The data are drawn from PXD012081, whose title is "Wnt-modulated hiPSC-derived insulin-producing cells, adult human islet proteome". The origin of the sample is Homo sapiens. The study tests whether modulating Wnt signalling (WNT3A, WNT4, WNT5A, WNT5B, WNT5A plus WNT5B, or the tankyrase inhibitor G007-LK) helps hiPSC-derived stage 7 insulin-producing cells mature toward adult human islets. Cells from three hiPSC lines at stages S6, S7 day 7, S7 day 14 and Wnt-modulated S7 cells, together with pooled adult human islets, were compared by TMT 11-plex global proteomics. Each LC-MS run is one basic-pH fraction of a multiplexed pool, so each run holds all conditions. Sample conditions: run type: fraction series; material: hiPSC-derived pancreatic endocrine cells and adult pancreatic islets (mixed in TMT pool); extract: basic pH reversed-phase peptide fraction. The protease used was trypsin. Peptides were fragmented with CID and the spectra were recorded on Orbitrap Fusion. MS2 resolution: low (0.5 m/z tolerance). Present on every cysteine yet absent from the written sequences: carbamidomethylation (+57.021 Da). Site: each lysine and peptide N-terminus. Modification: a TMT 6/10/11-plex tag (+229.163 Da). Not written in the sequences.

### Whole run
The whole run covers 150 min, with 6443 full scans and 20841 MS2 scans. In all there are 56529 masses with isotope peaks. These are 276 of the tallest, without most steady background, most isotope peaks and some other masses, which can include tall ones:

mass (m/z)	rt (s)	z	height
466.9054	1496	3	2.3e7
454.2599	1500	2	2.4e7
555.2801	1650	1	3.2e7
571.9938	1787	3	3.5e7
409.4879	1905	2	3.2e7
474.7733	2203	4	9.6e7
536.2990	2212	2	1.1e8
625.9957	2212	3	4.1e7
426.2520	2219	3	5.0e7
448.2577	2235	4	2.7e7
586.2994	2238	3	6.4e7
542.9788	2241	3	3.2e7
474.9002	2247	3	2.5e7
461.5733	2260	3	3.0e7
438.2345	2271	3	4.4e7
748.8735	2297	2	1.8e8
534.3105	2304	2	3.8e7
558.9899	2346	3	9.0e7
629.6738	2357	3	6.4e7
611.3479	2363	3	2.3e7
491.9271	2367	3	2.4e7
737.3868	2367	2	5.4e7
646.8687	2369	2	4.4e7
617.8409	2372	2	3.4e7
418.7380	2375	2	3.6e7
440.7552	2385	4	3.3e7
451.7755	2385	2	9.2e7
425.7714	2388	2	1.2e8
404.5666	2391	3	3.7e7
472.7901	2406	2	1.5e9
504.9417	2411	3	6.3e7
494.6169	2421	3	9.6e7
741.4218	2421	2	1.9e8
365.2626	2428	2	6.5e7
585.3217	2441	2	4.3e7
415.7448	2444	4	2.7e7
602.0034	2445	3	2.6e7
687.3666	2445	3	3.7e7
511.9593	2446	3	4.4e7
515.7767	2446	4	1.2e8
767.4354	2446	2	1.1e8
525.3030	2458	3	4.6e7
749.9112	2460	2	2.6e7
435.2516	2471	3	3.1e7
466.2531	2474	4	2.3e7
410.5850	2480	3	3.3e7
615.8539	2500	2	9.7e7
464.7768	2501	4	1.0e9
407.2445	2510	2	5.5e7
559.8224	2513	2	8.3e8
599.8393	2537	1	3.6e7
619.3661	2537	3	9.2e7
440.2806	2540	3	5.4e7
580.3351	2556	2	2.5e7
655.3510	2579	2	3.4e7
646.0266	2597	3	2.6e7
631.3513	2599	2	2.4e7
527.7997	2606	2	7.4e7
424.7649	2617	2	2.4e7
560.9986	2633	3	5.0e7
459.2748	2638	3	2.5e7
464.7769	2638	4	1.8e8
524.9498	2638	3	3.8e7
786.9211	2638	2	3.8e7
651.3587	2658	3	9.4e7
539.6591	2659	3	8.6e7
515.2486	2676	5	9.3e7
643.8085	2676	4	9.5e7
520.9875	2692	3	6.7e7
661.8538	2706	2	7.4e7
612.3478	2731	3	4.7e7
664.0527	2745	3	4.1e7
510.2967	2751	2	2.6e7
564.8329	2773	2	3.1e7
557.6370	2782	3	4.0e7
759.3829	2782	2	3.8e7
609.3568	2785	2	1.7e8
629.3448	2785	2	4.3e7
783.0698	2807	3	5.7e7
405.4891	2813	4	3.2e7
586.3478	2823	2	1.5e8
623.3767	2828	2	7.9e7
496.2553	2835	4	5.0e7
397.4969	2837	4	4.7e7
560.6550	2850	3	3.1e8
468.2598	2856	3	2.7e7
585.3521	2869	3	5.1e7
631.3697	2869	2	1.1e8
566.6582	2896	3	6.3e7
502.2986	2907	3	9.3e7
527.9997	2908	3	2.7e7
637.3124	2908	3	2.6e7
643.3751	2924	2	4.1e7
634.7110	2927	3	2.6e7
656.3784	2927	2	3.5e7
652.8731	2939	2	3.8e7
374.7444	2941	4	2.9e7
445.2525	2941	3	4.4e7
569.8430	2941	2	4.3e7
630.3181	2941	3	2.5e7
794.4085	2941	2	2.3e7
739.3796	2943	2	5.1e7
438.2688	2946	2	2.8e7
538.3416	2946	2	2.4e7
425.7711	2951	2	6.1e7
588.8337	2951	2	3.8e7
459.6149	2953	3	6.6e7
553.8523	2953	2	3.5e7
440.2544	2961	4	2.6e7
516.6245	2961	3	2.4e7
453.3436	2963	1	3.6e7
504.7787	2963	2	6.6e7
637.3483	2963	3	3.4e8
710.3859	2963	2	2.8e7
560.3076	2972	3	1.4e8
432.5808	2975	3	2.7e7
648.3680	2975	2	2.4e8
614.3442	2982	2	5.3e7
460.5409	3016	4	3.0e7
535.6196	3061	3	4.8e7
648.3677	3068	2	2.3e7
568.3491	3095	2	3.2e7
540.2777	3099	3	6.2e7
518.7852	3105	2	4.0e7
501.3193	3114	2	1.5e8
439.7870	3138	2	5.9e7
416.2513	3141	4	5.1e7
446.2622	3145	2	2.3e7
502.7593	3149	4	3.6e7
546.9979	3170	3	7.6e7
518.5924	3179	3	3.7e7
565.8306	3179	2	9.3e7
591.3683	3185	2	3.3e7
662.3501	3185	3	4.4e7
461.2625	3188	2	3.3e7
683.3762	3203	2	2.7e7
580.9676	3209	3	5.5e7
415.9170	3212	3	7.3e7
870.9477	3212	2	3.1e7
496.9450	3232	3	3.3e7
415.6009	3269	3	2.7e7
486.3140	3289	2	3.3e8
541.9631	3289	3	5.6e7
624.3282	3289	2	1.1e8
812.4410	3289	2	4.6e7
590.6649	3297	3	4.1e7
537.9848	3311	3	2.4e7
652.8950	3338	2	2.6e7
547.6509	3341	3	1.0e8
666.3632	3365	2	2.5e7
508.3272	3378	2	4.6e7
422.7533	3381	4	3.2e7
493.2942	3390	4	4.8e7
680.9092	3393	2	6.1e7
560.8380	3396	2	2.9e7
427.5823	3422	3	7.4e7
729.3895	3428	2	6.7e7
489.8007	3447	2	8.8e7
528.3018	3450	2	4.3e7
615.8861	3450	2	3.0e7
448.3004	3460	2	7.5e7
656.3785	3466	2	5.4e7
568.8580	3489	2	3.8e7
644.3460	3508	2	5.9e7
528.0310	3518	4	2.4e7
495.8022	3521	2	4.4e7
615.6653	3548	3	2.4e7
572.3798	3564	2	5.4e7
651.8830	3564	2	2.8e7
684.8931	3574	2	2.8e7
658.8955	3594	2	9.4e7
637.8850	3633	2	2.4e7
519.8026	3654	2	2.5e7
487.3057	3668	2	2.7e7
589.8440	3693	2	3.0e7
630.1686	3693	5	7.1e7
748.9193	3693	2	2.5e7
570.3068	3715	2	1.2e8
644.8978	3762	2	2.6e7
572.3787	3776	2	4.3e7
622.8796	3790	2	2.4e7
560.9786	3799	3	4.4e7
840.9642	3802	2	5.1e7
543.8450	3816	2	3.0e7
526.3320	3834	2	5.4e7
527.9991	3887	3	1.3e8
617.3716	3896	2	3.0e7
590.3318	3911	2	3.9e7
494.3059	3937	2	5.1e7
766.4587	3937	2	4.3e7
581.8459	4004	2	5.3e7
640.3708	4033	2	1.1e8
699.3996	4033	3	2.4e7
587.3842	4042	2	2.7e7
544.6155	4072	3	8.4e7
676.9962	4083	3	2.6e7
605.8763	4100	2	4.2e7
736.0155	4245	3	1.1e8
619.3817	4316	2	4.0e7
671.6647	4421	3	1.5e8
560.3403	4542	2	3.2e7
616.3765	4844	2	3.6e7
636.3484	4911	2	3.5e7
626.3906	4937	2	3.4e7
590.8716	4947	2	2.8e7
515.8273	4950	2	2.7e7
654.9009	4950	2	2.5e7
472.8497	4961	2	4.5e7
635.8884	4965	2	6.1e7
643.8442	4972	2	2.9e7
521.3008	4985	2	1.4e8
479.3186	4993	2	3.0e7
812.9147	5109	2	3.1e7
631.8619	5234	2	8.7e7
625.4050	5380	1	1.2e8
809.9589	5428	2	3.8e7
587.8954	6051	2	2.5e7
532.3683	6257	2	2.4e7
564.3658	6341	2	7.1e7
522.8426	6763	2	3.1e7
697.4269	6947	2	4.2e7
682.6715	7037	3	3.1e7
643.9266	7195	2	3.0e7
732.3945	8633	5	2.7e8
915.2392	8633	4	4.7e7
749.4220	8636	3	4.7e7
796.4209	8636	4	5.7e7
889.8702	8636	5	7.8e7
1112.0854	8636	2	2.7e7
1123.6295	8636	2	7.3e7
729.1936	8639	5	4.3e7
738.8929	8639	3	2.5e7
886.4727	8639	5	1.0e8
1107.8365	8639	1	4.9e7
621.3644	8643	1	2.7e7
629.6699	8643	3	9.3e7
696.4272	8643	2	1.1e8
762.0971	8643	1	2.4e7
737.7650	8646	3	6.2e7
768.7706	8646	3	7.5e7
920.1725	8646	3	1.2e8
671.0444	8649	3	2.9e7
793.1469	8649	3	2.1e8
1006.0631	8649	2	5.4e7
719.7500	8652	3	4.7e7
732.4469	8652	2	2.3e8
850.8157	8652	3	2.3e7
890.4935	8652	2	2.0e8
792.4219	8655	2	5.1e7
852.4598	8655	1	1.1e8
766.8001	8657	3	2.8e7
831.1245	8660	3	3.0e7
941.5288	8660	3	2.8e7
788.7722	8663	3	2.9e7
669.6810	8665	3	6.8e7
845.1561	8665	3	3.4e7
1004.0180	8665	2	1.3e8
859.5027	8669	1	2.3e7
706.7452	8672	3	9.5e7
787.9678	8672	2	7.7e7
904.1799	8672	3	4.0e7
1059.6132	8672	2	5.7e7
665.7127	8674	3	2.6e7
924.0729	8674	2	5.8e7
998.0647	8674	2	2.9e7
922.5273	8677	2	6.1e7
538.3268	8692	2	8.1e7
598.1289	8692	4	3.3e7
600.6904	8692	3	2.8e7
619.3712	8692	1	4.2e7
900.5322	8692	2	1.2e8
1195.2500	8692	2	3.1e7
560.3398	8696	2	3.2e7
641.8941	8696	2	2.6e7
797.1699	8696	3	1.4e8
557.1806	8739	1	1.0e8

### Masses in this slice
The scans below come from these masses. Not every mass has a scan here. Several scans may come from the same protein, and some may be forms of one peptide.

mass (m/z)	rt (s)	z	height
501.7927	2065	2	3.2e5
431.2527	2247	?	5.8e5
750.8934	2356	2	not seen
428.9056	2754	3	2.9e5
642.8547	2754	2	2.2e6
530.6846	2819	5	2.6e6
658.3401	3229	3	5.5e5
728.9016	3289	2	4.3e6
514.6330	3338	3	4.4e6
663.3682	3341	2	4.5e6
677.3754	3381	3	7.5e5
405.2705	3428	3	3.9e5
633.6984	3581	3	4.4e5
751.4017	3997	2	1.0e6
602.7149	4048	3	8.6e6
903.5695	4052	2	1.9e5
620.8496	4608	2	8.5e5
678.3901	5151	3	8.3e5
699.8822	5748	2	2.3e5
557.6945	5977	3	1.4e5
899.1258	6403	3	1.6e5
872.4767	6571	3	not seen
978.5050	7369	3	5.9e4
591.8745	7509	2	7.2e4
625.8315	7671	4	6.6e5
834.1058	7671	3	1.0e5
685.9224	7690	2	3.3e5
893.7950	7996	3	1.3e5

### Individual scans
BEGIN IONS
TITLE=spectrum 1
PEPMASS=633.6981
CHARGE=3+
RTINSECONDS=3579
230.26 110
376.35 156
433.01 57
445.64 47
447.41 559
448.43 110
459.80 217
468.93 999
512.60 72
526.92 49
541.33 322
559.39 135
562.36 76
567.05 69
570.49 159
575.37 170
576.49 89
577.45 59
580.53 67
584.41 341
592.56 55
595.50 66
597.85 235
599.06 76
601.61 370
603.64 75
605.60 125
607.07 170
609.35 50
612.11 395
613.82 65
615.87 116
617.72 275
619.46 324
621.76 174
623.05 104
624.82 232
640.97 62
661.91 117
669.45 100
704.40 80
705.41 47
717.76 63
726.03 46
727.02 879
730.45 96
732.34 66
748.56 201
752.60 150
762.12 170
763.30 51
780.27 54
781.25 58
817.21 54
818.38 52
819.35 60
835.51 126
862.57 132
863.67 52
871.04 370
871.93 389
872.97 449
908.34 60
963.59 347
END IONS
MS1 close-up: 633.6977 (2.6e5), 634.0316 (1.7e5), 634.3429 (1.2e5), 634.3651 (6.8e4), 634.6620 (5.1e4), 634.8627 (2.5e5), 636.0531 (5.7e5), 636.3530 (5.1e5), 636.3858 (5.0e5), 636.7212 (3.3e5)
Candidates: {"FKSDSGSLGDAK": 0.99}
Source protein: Rho GTPase-activating protein 21 (ARHGAP21, Q5T5U3)
Assignments:
- y1, 376.35
- y2, 447.41
- y2 isotope, 448.43
- b4^2, 468.93
- b5^2, 512.60
- y3, 562.36
- b7^2, 584.41
- y4, 619.46
- b8^2, 640.97
- b9^2, 669.45
- b10^2, 727.02
- y11^2, 762.12
- y8, 963.59

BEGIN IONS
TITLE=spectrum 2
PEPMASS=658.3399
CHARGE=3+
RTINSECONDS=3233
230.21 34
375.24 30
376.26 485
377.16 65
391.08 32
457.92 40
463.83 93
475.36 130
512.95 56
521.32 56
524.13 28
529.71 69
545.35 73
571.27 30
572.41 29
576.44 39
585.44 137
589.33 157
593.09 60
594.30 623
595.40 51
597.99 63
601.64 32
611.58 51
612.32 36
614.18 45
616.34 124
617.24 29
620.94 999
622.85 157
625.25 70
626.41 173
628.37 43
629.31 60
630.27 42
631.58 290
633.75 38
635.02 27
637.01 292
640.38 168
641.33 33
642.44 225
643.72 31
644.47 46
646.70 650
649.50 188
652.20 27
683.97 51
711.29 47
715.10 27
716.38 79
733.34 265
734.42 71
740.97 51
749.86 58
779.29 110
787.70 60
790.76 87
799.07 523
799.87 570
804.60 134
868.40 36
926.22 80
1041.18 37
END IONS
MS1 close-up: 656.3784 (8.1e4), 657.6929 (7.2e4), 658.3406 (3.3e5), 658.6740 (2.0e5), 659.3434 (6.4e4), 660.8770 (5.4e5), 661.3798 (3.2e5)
Candidates: {"N[Deamidated]SIAYM[Oxidation]DQASGNVK": 0.95}
Source protein: Collagen alpha-1(III) chain (COL3A1, P02461)
Assignments:
- y1, 376.26
- y1 isotope, 377.16
- b6^2, 463.83
- y2, 475.36
- b7^2, 521.32
- b3, 545.35
- b8^2, 585.44
- y3, 589.33
- y9^2, 597.99
- b4, 616.34
- b4 isotope, 617.24
- b9^2, 620.94
- y4-H2O, 628.37
- y4, 646.70
- y5-NH3, 716.38
- y5, 733.34
- y5 isotope, 734.42
- b12^2, 749.86
- b5, 779.29
- b13^2, 799.87
- y6, 804.60

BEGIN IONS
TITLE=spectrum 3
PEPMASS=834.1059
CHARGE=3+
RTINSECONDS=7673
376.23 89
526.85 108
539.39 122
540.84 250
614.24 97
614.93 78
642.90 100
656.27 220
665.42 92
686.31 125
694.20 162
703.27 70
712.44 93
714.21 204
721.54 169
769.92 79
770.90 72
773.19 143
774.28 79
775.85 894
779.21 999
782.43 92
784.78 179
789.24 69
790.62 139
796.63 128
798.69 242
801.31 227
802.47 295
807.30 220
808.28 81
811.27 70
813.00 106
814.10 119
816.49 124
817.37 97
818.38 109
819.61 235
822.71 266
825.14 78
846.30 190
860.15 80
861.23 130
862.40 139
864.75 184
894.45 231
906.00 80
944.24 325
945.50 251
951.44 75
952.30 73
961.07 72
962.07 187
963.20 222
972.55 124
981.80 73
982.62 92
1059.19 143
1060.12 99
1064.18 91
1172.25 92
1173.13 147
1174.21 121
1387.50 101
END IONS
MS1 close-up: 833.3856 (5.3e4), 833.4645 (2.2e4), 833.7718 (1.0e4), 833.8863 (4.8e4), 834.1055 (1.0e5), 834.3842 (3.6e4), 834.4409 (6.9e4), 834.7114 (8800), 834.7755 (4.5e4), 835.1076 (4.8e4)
Candidates: {"FRPSEPHFTLDGNSFYK": 0.99}
Source protein: Dipeptidyl peptidase 4 (DPP4, P27487)
Assignments:
- y1, 376.23
- b7^2, 540.84
- b8^2, 614.24
- y3, 686.31
- b10^2, 721.54
- b11-H2O^2, 769.92
- y4, 773.19
- y4 isotope, 774.28
- y11^2 or b11^2, 779.21
- b12^2, 807.30
- b5, 846.30
- b13^2, 864.75
- y6, 944.24
- b15^2, 981.80
- y7, 1059.19
- y7 isotope, 1060.12
- y8, 1172.25

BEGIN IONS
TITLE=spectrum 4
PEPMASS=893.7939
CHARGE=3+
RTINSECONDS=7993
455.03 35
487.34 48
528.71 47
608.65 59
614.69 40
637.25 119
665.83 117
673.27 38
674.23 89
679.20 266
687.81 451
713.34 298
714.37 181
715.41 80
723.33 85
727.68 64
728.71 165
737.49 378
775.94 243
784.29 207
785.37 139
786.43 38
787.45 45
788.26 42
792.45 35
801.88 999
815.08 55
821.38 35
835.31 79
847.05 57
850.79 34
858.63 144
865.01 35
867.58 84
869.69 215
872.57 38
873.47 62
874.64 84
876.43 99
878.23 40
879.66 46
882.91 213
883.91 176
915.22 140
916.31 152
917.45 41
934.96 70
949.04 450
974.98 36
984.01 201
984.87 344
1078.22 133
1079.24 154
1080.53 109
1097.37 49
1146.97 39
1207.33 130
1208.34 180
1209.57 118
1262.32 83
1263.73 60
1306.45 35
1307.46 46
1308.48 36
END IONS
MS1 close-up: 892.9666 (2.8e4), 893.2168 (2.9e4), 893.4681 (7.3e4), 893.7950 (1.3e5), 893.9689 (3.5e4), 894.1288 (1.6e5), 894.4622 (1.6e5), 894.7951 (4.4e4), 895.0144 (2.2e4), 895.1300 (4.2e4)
Candidates: {"KAYSFCGTVEYMAPEVVNR": 0.99}
Source protein: Ribosomal protein S6 kinase alpha-3 (RPS6KA3, P51812) (or a close relative)
Assignments:
- b8^2, 687.81
- y6, 713.34
- y6 isotope, 714.37
- y7, 784.29
- b10^2, 801.88
- b3, 821.38
- b11^2, 882.91
- y8, 915.22
- b13^2, 984.01
- y9, 1078.22
- y10, 1207.33
- y11, 1306.45

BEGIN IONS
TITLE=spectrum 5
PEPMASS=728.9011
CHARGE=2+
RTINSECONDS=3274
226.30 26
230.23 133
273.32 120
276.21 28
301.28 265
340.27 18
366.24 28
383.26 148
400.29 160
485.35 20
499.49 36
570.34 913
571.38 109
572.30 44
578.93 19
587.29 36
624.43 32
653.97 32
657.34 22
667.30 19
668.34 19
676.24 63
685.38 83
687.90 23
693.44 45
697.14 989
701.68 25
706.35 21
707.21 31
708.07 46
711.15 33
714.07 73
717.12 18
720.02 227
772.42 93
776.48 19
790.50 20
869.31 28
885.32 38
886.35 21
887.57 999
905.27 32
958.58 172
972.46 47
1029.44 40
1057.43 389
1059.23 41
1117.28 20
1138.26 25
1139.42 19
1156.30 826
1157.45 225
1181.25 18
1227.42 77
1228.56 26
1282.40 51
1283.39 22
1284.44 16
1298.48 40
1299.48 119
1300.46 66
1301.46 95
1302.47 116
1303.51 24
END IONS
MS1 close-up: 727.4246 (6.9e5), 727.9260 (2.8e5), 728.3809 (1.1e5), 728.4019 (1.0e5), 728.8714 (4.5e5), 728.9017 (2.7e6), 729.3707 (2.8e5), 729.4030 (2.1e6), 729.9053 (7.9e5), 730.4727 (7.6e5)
Candidates: {"APSSLSDAVPQR": 0.99}
Source protein: SURP and G-patch domain-containing protein 2 (SUGP2, Q8IX01)
Assignments:
- a1, 273.32
- b1, 301.28
- y3-NH3, 383.26
- y3, 400.29
- b3, 485.35
- y4, 499.49
- y5, 570.34
- y5 isotope, 571.38
- a5, 657.34
- y6 or b5, 685.38
- p-H2O^2, 720.02
- y7 or b6, 772.42
- b7, 887.57
- b8, 958.58
- y9, 972.46
- b9, 1057.43
- y11, 1156.30
- y11 isotope, 1157.45

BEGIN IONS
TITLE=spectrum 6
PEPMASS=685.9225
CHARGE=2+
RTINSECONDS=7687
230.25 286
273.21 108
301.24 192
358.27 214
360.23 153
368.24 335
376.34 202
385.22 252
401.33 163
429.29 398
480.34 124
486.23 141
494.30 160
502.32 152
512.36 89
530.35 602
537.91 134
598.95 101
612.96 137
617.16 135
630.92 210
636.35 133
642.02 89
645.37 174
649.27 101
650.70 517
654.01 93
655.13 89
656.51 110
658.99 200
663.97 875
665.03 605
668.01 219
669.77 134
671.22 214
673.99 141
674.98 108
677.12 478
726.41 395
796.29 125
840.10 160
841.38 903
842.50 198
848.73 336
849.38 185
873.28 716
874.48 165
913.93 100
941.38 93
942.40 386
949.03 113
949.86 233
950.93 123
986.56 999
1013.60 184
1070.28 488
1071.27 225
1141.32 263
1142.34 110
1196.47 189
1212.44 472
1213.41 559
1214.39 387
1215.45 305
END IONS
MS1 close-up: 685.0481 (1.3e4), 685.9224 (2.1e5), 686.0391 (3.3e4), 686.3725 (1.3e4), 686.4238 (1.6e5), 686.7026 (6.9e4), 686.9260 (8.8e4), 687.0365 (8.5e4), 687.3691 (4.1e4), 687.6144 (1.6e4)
Candidates: {"AGATPVFIPLR": 0.99}
Source protein: Kynurenine--oxoglutarate transaminase 3 (KYAT3, Q6YP21)
Assignments:
- a1, 273.21
- b1, 301.24
- b2, 358.27
- y3, 385.22
- a3, 401.33
- b3, 429.29
- y4-H2O, 480.34
- a4, 502.32
- b4-H2O, 512.36
- b4, 530.35
- y5, 645.37
- p-H2O^2, 677.12
- b6, 726.41
- y7, 841.38
- y7 isotope, 842.50
- b7, 873.28
- b7 isotope, 874.48
- y8, 942.40
- b8, 986.56
- y9, 1013.60
- y10, 1070.28
- y10 isotope, 1071.27

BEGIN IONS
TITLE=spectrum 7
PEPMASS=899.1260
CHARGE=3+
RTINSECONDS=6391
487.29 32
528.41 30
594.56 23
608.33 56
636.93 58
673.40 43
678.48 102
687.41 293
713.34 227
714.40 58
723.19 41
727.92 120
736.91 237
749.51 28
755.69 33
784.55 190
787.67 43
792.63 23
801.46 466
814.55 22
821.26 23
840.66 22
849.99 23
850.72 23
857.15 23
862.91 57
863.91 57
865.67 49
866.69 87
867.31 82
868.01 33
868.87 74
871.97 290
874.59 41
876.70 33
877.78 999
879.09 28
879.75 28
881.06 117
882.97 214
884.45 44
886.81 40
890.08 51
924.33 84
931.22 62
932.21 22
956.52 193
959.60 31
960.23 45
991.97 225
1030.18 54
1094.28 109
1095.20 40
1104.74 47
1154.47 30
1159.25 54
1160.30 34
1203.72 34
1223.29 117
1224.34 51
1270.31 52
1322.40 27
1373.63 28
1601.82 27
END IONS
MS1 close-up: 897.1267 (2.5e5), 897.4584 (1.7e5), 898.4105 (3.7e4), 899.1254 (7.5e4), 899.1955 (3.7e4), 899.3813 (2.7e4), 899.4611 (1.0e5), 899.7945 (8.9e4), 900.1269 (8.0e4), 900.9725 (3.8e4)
Compared with scan 4, the neutral mass is about 16.00 Da heavier. The peaks in common include scan 4's b3, b8^2, b10^2, b11^2 and y6. Shifted by that mass, divided by the ion's charge: that scan's b13^2 to 991.97, y8 to 931.22, y9 to 1094.28, y10 to 1223.29, y11 to 1322.40.
Candidates: {"KAYSFCGTVEYM[Oxidation]APEVVNR": 0.99}
Source protein: Ribosomal protein S6 kinase alpha-3 (RPS6KA3, P51812) (or a close relative)
Assignments:
- y4, 487.29
- b6^2, 608.33
- b8^2, 687.41
- y6, 713.34
- y6 isotope, 714.40
- b9-H2O^2, 727.92
- b9^2, 736.91
- b10^2, 801.46
- b3, 821.26
- b11^2, 882.97
- y8, 931.22
- y8 isotope, 932.21
- b12^2, 956.52
- b13^2, 991.97
- y9, 1094.28
- y9 isotope, 1095.20
- b15^2, 1104.74
- b16^2, 1154.47
- y10, 1223.29
- y10 isotope, 1224.34
- y11, 1322.40
- b8, 1373.63
- b10, 1601.82

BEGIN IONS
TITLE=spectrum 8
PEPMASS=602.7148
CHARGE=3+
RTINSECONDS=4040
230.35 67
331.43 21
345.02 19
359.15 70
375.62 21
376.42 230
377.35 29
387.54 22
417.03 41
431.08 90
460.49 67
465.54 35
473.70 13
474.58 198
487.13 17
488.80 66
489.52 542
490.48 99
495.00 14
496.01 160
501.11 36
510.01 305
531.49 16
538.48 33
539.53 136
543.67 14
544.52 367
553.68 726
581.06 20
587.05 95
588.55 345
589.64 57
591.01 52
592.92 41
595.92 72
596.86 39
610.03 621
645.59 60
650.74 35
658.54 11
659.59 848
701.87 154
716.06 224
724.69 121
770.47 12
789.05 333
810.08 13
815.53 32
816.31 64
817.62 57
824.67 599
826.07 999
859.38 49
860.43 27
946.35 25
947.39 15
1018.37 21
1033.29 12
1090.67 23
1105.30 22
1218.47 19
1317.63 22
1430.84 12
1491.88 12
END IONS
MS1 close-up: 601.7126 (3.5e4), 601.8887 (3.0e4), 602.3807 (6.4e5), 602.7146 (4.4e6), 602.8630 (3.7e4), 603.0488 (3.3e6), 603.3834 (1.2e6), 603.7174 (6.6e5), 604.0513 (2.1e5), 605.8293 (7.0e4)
Candidates: {"EKGSSASLVLK": 0.99}
Source protein: Solute carrier family 25 member 3 (SLC25A3, Q00325)
Assignments:
- a1, 331.43
- y1, 376.42
- y1 isotope, 377.35
- b3^2, 387.54
- b5^2, 474.58
- y2, 489.52
- y2 isotope, 490.48
- b6-H2O^2, 501.11
- b6^2, 510.01
- b7-H2O^2, 544.52
- b7^2, 553.68
- y3, 588.55
- y3 isotope, 589.64
- b8^2, 610.03
- b9-H2O^2, 650.74
- b9^2, 659.59
- y4, 701.87
- b10^2, 716.06
- y10^2, 724.69
- y9, 1090.67

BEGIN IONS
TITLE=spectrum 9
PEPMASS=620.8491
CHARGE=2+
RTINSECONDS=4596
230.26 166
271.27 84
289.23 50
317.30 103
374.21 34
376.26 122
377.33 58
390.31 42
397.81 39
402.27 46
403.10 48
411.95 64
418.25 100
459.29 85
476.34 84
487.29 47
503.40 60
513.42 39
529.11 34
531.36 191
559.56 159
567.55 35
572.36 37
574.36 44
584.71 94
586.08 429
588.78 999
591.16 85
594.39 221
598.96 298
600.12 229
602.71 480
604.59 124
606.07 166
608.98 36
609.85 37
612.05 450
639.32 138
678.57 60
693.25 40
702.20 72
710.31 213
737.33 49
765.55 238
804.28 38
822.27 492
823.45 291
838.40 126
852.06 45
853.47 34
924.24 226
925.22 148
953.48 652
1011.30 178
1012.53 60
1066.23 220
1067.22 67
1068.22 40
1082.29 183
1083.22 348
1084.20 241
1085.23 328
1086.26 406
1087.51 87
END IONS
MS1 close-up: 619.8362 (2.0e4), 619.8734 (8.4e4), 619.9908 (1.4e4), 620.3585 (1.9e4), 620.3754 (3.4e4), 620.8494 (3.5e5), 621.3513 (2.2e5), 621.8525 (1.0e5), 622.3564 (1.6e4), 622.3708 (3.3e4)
Candidates: {"STLAYGMLR": 0.99}
Source protein: tRNA (guanine(6)-N(2))-methyltransferase THUMP3 (THUMPD3, Q9BV44)
Assignments:
- a1, 289.23
- b1, 317.30
- a2, 390.31
- y3-NH3, 402.27
- b2, 418.25
- y4-NH3, 459.29
- y4, 476.34
- a3, 503.40
- b3-H2O, 513.42
- b3, 531.36
- a4, 574.36
- p-H2O^2, 612.05
- y5, 639.32
- y6-NH3, 693.25
- y6, 710.31
- a5, 737.33
- b5, 765.55
- b6-H2O, 804.28
- b6, 822.27
- y8, 924.24
- y8 isotope, 925.22
- b7, 953.48

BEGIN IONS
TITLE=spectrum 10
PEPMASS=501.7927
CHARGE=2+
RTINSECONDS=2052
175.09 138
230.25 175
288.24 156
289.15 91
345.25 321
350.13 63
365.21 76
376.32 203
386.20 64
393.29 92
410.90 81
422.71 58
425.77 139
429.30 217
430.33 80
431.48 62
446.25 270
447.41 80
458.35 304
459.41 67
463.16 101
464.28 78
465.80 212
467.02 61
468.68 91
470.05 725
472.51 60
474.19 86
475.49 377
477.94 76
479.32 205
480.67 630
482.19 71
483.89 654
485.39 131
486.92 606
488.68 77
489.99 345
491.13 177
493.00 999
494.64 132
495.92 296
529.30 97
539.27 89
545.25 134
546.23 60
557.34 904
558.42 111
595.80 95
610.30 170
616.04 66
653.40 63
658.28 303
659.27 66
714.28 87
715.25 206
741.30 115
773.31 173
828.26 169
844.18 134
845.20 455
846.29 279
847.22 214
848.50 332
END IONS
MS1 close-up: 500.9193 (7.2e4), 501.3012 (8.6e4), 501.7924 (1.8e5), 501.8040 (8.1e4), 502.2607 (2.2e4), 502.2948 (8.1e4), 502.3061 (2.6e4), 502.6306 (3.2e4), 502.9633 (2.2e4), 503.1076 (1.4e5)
Candidates: {"DLVPSSR": 0.75, "DIVPSSR": 0.20}
Source protein: Protein FAM234A (FAM234A, Q9H0X4) (or a close relative)
Assignments for the leading candidate:
- y1, 175.09
- b1, 345.25
- y4, 446.25
- y4 isotope, 447.41
- b2, 458.35
- b2 isotope, 459.41
- p-H2O^2, 493.00
- a3, 529.30
- b3-H2O, 539.27
- y5, 545.25
- y5 isotope, 546.23
- b3, 557.34
- b3 isotope, 558.42
- y6, 658.28
- y6 isotope, 659.27
- b5, 741.30

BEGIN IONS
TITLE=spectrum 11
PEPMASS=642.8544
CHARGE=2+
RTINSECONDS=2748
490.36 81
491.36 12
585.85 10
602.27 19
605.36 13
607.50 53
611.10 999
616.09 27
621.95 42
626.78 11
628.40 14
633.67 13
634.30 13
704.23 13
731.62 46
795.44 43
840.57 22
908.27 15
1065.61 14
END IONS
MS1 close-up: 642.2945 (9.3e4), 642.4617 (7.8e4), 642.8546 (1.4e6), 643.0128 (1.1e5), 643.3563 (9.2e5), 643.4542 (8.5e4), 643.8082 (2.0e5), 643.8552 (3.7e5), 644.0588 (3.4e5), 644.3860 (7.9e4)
Candidates: {"M[Oxidation]GFVDNK": 0.90}
Source protein: Dipeptidyl peptidase 4 (DPP4, P27487)
Assignments:
- y2, 490.36
- y2 isotope, 491.36
- y3, 605.36
- b5, 795.44

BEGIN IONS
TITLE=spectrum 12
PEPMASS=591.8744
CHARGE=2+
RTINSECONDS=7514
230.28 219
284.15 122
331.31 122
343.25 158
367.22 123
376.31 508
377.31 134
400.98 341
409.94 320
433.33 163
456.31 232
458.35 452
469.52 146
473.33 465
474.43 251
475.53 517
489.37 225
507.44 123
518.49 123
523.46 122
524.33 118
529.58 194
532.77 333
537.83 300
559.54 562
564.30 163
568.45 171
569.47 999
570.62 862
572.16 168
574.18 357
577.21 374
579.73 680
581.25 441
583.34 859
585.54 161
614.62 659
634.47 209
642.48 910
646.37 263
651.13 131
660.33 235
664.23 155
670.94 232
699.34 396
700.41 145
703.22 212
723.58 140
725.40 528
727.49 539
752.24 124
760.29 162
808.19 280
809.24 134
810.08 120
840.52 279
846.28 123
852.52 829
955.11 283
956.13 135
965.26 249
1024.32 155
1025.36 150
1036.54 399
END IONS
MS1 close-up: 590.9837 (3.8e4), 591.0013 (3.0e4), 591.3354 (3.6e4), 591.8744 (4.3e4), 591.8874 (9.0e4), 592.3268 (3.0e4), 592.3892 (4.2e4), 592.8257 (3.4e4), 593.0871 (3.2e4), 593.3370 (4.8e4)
Candidates: {"LDGVIPLAR": 0.95}
Source protein: Syntabulin (SYBU, Q9NX95)
Assignments:
- b1, 343.25
- y4, 456.31
- b2, 458.35
- y5, 569.47
- y7, 725.40
- b5, 727.49
- y8, 840.52

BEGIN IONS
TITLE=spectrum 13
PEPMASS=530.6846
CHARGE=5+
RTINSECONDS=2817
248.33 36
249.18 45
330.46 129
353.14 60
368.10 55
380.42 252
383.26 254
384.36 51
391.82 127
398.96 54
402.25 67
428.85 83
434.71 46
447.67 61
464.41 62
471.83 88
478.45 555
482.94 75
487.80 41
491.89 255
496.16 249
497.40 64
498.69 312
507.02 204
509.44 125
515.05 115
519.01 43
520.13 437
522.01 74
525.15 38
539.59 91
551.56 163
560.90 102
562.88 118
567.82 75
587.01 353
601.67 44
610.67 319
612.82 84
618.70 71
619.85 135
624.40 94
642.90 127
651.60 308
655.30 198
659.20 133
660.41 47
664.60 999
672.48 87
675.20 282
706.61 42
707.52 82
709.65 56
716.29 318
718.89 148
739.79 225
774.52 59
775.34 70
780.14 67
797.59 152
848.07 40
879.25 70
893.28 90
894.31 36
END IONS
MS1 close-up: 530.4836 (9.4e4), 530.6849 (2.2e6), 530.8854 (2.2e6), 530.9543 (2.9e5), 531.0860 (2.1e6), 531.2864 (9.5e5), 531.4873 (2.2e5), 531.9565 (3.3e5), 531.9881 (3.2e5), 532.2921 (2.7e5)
Candidates: {"GDKPVTYEEAHAPHYIAHR": 0.99}
Source protein: Small ribosomal subunit protein uS3m (MRPS24, Q96EL2)
Assignments:
- b3^2, 380.42
- y3, 383.26
- y3 isotope, 384.36
- b2, 402.25
- b4^2, 428.85
- b5^2, 478.45
- y4, 496.16
- y9^2, 551.56
- y10^2, 587.01
- b7^2, 610.67
- y11^2, 651.60
- y5, 659.20
- b14^3, 664.60
- y12^2, 716.29
- b15^3, 718.89
- b9^2, 739.79
- y13^2, 797.59
- y14^2, 848.07
- y7, 893.28
- y7 isotope, 894.31

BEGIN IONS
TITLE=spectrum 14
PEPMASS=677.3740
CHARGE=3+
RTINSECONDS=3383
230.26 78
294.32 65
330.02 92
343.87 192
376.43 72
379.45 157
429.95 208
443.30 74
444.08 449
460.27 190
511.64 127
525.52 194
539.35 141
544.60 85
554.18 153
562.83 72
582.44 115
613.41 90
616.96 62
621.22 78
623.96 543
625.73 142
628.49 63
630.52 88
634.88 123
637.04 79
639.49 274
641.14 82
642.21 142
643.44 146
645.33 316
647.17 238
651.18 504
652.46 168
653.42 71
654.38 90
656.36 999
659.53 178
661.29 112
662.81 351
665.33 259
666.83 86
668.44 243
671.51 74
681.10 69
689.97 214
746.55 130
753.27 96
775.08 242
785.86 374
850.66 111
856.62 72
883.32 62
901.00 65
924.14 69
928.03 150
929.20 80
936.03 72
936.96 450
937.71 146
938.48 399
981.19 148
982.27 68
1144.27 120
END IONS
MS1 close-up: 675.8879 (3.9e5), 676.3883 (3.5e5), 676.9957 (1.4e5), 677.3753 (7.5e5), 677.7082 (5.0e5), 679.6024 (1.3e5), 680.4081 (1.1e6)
Candidates: {"KVAEYGGNTLGYGSR": 0.99}
Source protein: Probable E3 ubiquitin-protein ligase HECTD4 (HECTD4, Q9Y4D8)
Assignments:
- b1^2, 294.32
- b2^2, 343.87
- b3^2, 379.45
- b4^2, 444.08
- b5^2, 525.52
- y5, 539.35
- b7^2, 582.44
- y12-H2O^2, 628.49
- b8-H2O^2, 630.52
- b8^2, 639.49
- y6, 652.46
- y6 isotope, 653.42
- b2-H2O, 668.44
- p-H2O^3, 671.51
- b9-H2O^2, 681.10
- b9^2, 689.97
- b10^2, 746.55
- y7, 753.27
- b11^2, 775.08
- b12^2, 856.62

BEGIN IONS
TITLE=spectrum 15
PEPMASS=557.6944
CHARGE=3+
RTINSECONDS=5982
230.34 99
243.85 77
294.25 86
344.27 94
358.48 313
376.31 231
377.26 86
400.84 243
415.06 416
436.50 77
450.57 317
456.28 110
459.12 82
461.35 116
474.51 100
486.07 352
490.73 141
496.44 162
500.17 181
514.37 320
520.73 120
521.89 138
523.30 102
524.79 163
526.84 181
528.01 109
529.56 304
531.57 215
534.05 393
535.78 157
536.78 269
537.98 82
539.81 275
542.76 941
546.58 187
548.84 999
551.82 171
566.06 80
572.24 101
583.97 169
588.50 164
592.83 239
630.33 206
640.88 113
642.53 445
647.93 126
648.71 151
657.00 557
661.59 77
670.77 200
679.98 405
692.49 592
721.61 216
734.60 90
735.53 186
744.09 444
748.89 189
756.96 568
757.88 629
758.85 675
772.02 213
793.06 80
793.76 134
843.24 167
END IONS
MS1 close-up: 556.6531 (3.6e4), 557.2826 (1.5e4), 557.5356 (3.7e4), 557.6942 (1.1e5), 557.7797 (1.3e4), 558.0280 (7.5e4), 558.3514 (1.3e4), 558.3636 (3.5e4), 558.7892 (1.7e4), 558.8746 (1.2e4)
Candidates: {"KQLAALTQAIR": 0.99}
Source protein: Sickle tail protein homolog (KIAA1217, Q5T5P2)
Assignments:
- b2^2, 358.48
- b3^2, 415.06
- b4^2, 450.57
- b5^2, 486.07
- y10^2 or b6^2, 542.76
- p-H2O^3, 551.82
- y5, 588.50
- b7^2, 592.83
- b8^2, 657.00
- b9^2, 692.49
- b10^2, 748.89

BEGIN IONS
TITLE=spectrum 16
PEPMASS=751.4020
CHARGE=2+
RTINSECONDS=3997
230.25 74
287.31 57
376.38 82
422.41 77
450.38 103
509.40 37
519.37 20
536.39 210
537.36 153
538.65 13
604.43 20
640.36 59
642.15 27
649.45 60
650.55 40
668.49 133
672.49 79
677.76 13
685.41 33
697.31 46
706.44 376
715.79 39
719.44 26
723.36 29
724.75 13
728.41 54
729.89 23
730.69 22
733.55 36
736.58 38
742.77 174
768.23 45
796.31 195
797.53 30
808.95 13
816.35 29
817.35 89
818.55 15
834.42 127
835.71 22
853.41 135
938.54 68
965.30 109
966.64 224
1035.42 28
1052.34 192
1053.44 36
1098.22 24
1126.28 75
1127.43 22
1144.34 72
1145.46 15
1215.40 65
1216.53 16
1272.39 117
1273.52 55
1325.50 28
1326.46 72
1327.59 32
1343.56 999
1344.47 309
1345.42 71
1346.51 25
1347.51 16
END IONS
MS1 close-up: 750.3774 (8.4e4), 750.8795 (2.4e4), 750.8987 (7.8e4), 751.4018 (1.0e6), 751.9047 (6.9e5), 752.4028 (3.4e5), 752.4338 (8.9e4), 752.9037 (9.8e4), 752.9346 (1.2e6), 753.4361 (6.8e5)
Candidates: {"GYSMQGLCK": 0.99}
Source protein: Solute carrier family 25 member 3 (SLC25A3, Q00325)
Assignments:
- b1, 287.31
- y1, 376.38
- a2, 422.41
- b2, 450.38
- a3, 509.40
- y2, 536.39
- a4, 640.36
- y3, 649.45
- b4, 668.49
- y4, 706.44
- b5, 796.31
- y5-NH3, 817.35
- y5, 834.42
- b6, 853.41
- a7, 938.54
- y6, 965.30
- b7, 966.64
- y7, 1052.34
- y7 isotope, 1053.44

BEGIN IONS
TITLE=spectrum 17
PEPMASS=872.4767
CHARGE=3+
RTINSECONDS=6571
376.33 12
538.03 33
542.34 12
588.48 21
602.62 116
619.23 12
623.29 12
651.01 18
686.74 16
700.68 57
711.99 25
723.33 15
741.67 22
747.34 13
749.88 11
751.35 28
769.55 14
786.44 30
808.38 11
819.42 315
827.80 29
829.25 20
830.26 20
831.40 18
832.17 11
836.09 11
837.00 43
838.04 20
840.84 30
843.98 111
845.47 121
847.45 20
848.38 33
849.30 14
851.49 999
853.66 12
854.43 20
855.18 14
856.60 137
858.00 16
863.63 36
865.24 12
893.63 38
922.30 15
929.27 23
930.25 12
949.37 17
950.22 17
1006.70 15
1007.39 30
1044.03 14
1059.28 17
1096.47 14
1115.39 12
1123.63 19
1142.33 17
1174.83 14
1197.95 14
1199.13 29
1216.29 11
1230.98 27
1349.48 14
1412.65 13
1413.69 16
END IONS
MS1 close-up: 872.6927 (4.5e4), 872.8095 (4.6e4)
Candidates: {"EAGTKEEPVTADVINPM[Oxidation]ALR": 0.99}
Source protein: U4/U6.U5 tri-snRNP-associated protein 1 (SART1, O43290)
Assignments:
- b6^2, 538.03
- b4, 588.48
- b7^2, 602.62
- b9^2, 700.68
- b11^2, 786.44
- b12^2, 843.98
- b13^2, 893.63
- b15^2, 1007.39

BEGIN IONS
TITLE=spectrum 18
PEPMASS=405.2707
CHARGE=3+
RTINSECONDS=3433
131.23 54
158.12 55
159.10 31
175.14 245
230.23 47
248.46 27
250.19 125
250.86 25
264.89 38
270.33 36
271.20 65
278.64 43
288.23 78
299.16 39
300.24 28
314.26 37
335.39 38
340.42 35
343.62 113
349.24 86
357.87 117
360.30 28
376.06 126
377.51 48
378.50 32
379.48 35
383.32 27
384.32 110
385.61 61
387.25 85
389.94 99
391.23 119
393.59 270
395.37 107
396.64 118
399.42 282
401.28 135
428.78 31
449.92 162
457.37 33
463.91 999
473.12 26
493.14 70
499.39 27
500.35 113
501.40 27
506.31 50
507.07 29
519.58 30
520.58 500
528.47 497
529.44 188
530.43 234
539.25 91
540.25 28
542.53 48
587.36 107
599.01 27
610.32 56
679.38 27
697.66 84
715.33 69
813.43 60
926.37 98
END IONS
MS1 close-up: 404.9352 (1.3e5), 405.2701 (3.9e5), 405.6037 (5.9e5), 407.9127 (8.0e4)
Candidates: {"LRGASVIIR": 0.99}
Source protein: Haloacid dehalogenase-like hydrolase domain-containing protein 2 (HDHD2, Q9H0R4)
Assignments:
- y1-NH3, 158.12
- y1, 175.14
- b2^2, 250.19
- y2-NH3, 271.20
- y2, 288.23
- b4^2, 314.26
- b5^2, 357.87
- y3-NH3, 384.32
- p-H2O^3, 399.42
- y3, 401.28
- b7^2, 463.91
- b2, 499.39
- y4, 500.35
- y4 isotope, 501.40
- b8^2, 520.58
- a3, 528.47
- b3-NH3, 539.25
- b3-NH3 isotope, 540.25
- y5, 587.36
- b6, 813.43

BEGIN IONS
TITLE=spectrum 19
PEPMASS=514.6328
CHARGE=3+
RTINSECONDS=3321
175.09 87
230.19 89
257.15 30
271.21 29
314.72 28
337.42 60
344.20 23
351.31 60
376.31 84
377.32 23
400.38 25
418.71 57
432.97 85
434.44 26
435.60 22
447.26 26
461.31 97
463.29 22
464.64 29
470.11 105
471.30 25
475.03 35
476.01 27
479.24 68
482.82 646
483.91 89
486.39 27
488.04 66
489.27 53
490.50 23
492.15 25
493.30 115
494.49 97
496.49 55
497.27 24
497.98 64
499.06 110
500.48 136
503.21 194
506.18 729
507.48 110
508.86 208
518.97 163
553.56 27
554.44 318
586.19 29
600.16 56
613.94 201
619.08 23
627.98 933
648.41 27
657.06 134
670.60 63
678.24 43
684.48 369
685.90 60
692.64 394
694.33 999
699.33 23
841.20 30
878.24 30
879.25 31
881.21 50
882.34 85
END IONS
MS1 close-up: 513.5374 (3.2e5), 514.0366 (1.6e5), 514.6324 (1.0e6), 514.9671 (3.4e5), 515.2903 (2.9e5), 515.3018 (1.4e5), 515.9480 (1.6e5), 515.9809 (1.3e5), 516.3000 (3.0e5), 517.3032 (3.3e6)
Candidates: {"NKYGDAFIR": 0.99}
Source protein: U6 snRNA-associated Sm-like protein LSm6 (LSM6, P62312)
Assignments:
- y1, 175.09
- y2-NH3, 271.21
- b1, 344.20
- b3^2, 432.97
- b4^2, 461.31
- y4, 506.18
- p-H2O^3, 508.86
- b5^2, 518.97
- b6^2, 554.44
- b7^2, 627.98
- y6, 678.24
- b8^2, 684.48

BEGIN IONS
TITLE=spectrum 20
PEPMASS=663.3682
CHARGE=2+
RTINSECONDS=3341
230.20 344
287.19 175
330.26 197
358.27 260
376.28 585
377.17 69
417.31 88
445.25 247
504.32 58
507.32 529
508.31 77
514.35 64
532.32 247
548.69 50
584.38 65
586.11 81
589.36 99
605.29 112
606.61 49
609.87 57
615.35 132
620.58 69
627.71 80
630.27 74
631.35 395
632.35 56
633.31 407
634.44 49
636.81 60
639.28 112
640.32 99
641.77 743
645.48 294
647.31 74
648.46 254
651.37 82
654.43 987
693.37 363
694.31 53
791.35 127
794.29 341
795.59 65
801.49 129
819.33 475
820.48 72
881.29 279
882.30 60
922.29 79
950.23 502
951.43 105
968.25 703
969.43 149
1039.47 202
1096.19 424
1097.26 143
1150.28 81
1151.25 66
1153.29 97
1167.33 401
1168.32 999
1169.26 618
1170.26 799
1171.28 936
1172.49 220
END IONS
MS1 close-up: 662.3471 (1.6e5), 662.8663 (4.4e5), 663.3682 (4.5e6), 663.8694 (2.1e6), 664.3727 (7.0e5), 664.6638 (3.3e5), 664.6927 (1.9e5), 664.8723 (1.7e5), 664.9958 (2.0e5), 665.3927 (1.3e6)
Candidates: {"GASSTWMK": 0.99}
Source protein: CCAAT/enhancer-binding protein zeta (CEBPZ, Q03701)
Assignments:
- b1, 287.19
- a2, 330.26
- b2 or y1-H2O, 358.27
- y1, 376.28
- y1 isotope, 377.17
- a3, 417.31
- b3, 445.25
- a4, 504.32
- y2, 507.32
- y2 isotope, 508.31
- b4-H2O, 514.35
- b4, 532.32
- a5, 605.29
- b5-H2O, 615.35
- b5, 633.31
- b5 isotope, 634.44
- p-H2O^2, 654.43
- y3, 693.37
- y3 isotope, 694.31
- a6, 791.35
- y4, 794.29
- b6-H2O, 801.49
- b6, 819.33
- b6 isotope, 820.48
- y5, 881.29
- y5 isotope, 882.30
- b7, 950.23
- y6, 968.25
- y6 isotope, 969.43
- y7, 1039.47

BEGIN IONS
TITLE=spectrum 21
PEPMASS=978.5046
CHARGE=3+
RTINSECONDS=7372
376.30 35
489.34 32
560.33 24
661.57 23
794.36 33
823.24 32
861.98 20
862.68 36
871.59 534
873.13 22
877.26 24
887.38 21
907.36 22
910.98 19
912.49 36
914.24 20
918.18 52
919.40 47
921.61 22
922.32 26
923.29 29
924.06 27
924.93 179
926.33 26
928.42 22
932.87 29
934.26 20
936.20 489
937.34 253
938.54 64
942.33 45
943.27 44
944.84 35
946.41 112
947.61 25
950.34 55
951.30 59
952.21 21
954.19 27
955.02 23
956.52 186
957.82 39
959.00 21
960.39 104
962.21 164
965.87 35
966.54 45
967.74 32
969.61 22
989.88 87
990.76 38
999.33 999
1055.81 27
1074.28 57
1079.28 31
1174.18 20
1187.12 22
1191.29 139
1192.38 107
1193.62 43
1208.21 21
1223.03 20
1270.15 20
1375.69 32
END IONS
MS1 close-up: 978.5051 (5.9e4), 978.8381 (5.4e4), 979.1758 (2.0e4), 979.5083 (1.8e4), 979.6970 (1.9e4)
Candidates: {"NFSSGTIPGTPGPN[Deamidated]GEDGVEQTAIK as its M+1 isotope": 0.90}
Source protein: Zinc finger MIZ domain-containing protein 2 (ZMIZ2, Q8NF64)
Assignments:
- y13^2, 794.36
- b6, 823.24
- y15^2, 871.59
- b7, 936.20
- b7 isotope, 937.34
- y17^2, 950.34
- y18-H2O^2, 989.88
- y8, 1074.28
- b10, 1191.29
- b10 isotope, 1192.38

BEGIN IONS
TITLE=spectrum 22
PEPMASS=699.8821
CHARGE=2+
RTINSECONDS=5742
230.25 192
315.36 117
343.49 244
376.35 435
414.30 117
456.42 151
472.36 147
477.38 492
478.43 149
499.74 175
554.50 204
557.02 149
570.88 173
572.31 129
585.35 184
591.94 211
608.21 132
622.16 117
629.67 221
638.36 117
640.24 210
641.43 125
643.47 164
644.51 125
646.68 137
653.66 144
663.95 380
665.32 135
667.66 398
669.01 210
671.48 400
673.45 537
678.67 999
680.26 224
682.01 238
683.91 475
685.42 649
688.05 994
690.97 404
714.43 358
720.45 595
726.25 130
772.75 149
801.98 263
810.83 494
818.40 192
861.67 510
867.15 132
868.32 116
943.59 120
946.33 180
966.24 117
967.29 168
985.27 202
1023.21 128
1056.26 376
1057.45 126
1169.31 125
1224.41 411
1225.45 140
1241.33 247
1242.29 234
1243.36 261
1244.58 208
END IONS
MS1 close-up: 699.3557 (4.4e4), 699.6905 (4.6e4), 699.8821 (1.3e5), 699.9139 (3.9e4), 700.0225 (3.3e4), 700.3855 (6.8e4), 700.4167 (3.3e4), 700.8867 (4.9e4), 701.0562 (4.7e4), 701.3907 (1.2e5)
Candidates: {"LAGTVFQYDR": 0.99}
Source protein: A disintegrin and metalloproteinase with thrombospondin motifs 12 (ADAMTS12, P58397)
Assignments:
- a1, 315.36
- b2, 414.30
- b4, 572.31
- b5, 671.48
- p-H2O^2, 690.97
- b6, 818.40
- b7, 946.33
- y8-H2O, 967.29
- y8, 985.27
- y9, 1056.26
- y9 isotope, 1057.45
- b9, 1224.41
- b9 isotope, 1225.45

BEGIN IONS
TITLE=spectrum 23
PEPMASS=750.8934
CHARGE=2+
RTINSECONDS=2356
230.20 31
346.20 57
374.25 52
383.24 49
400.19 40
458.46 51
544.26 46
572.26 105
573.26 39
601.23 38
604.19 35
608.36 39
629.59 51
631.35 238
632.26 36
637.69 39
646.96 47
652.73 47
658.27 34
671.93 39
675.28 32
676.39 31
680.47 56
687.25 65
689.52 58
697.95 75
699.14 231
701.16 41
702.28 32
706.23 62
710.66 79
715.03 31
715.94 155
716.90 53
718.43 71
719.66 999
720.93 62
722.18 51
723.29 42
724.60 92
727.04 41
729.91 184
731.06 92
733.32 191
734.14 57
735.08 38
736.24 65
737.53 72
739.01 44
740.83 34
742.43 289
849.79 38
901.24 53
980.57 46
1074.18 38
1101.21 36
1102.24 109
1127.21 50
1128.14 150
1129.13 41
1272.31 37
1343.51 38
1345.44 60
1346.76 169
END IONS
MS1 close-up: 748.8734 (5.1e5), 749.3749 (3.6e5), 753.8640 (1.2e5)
Candidates: {"GSP[Oxidation]GGPGAAGFPGAR": 0.40}
Source protein: Collagen alpha-1(III) chain (COL3A1, P02461), if the peptide is right
Assignments:
- a2, 346.20
- b2, 374.25
- y4-NH3, 383.24
- y4, 400.19
- b4, 544.26
- b5, 601.23
- y6, 604.19
- y7-NH3, 658.27
- y7, 675.28
- b6-H2O, 680.47

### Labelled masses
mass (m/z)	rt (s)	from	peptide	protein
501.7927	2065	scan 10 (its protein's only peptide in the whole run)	DLVPSSR (I or L uncertain)	FAM234A (or a close relative) (rests on one peptide)
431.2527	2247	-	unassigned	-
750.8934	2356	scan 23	GSP[Oxidation]GGPGAAGFPGAR (only a guess)	COL3A1, if the peptide is right
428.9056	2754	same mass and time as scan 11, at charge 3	M[Oxidation]GFVDNK	DPP4
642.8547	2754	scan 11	M[Oxidation]GFVDNK	DPP4
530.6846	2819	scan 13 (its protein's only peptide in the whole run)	GDKPVTYEEAHAPHYIAHR	MRPS24 (rests on one peptide)
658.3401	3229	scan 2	N[Deamidated]SIAYM[Oxidation]DQASGNVK	COL3A1
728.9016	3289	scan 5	APSSLSDAVPQR	SUGP2
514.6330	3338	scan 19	NKYGDAFIR	LSM6
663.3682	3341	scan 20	GASSTWMK	CEBPZ
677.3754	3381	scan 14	KVAEYGGNTLGYGSR	HECTD4
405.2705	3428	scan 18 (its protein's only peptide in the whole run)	LRGASVIIR	HDHD2 (rests on one peptide)
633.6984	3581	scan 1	FKSDSGSLGDAK	ARHGAP21
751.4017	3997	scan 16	GYSMQGLCK	SLC25A3
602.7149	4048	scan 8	EKGSSASLVLK	SLC25A3
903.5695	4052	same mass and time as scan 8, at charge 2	EKGSSASLVLK	SLC25A3
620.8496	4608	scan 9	STLAYGMLR	THUMPD3
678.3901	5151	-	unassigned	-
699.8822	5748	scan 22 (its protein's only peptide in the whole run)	LAGTVFQYDR	ADAMTS12 (rests on one peptide)
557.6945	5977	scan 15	KQLAALTQAIR	KIAA1217
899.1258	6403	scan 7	KAYSFCGTVEYM[Oxidation]APEVVNR	RPS6KA3 (or a close relative)
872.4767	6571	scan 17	EAGTKEEPVTADVINPM[Oxidation]ALR	SART1
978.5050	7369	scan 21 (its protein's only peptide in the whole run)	NFSSGTIPGTPGPN[Deamidated]GEDGVEQTAIK as its M+1 isotope	ZMIZ2 (rests on one peptide)
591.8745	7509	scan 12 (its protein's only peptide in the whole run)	LDGVIPLAR	SYBU (rests on one peptide)
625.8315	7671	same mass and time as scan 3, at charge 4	FRPSEPHFTLDGNSFYK	DPP4
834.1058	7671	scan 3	FRPSEPHFTLDGNSFYK	DPP4
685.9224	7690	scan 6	AGATPVFIPLR	KYAT3
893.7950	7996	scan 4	KAYSFCGTVEYMAPEVVNR	RPS6KA3 (or a close relative)

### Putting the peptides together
- Scans 3 and 11: 2 peptides of Dipeptidyl peptidase 4 (DPP4, P27487). These scans cover residues 357-373 and 616-622 of its 766 residues.
- Scans 8 and 16: 2 peptides of Solute carrier family 25 member 3 (SLC25A3, Q00325). These scans cover residues 129-137 and 294-304 of its 362 residues.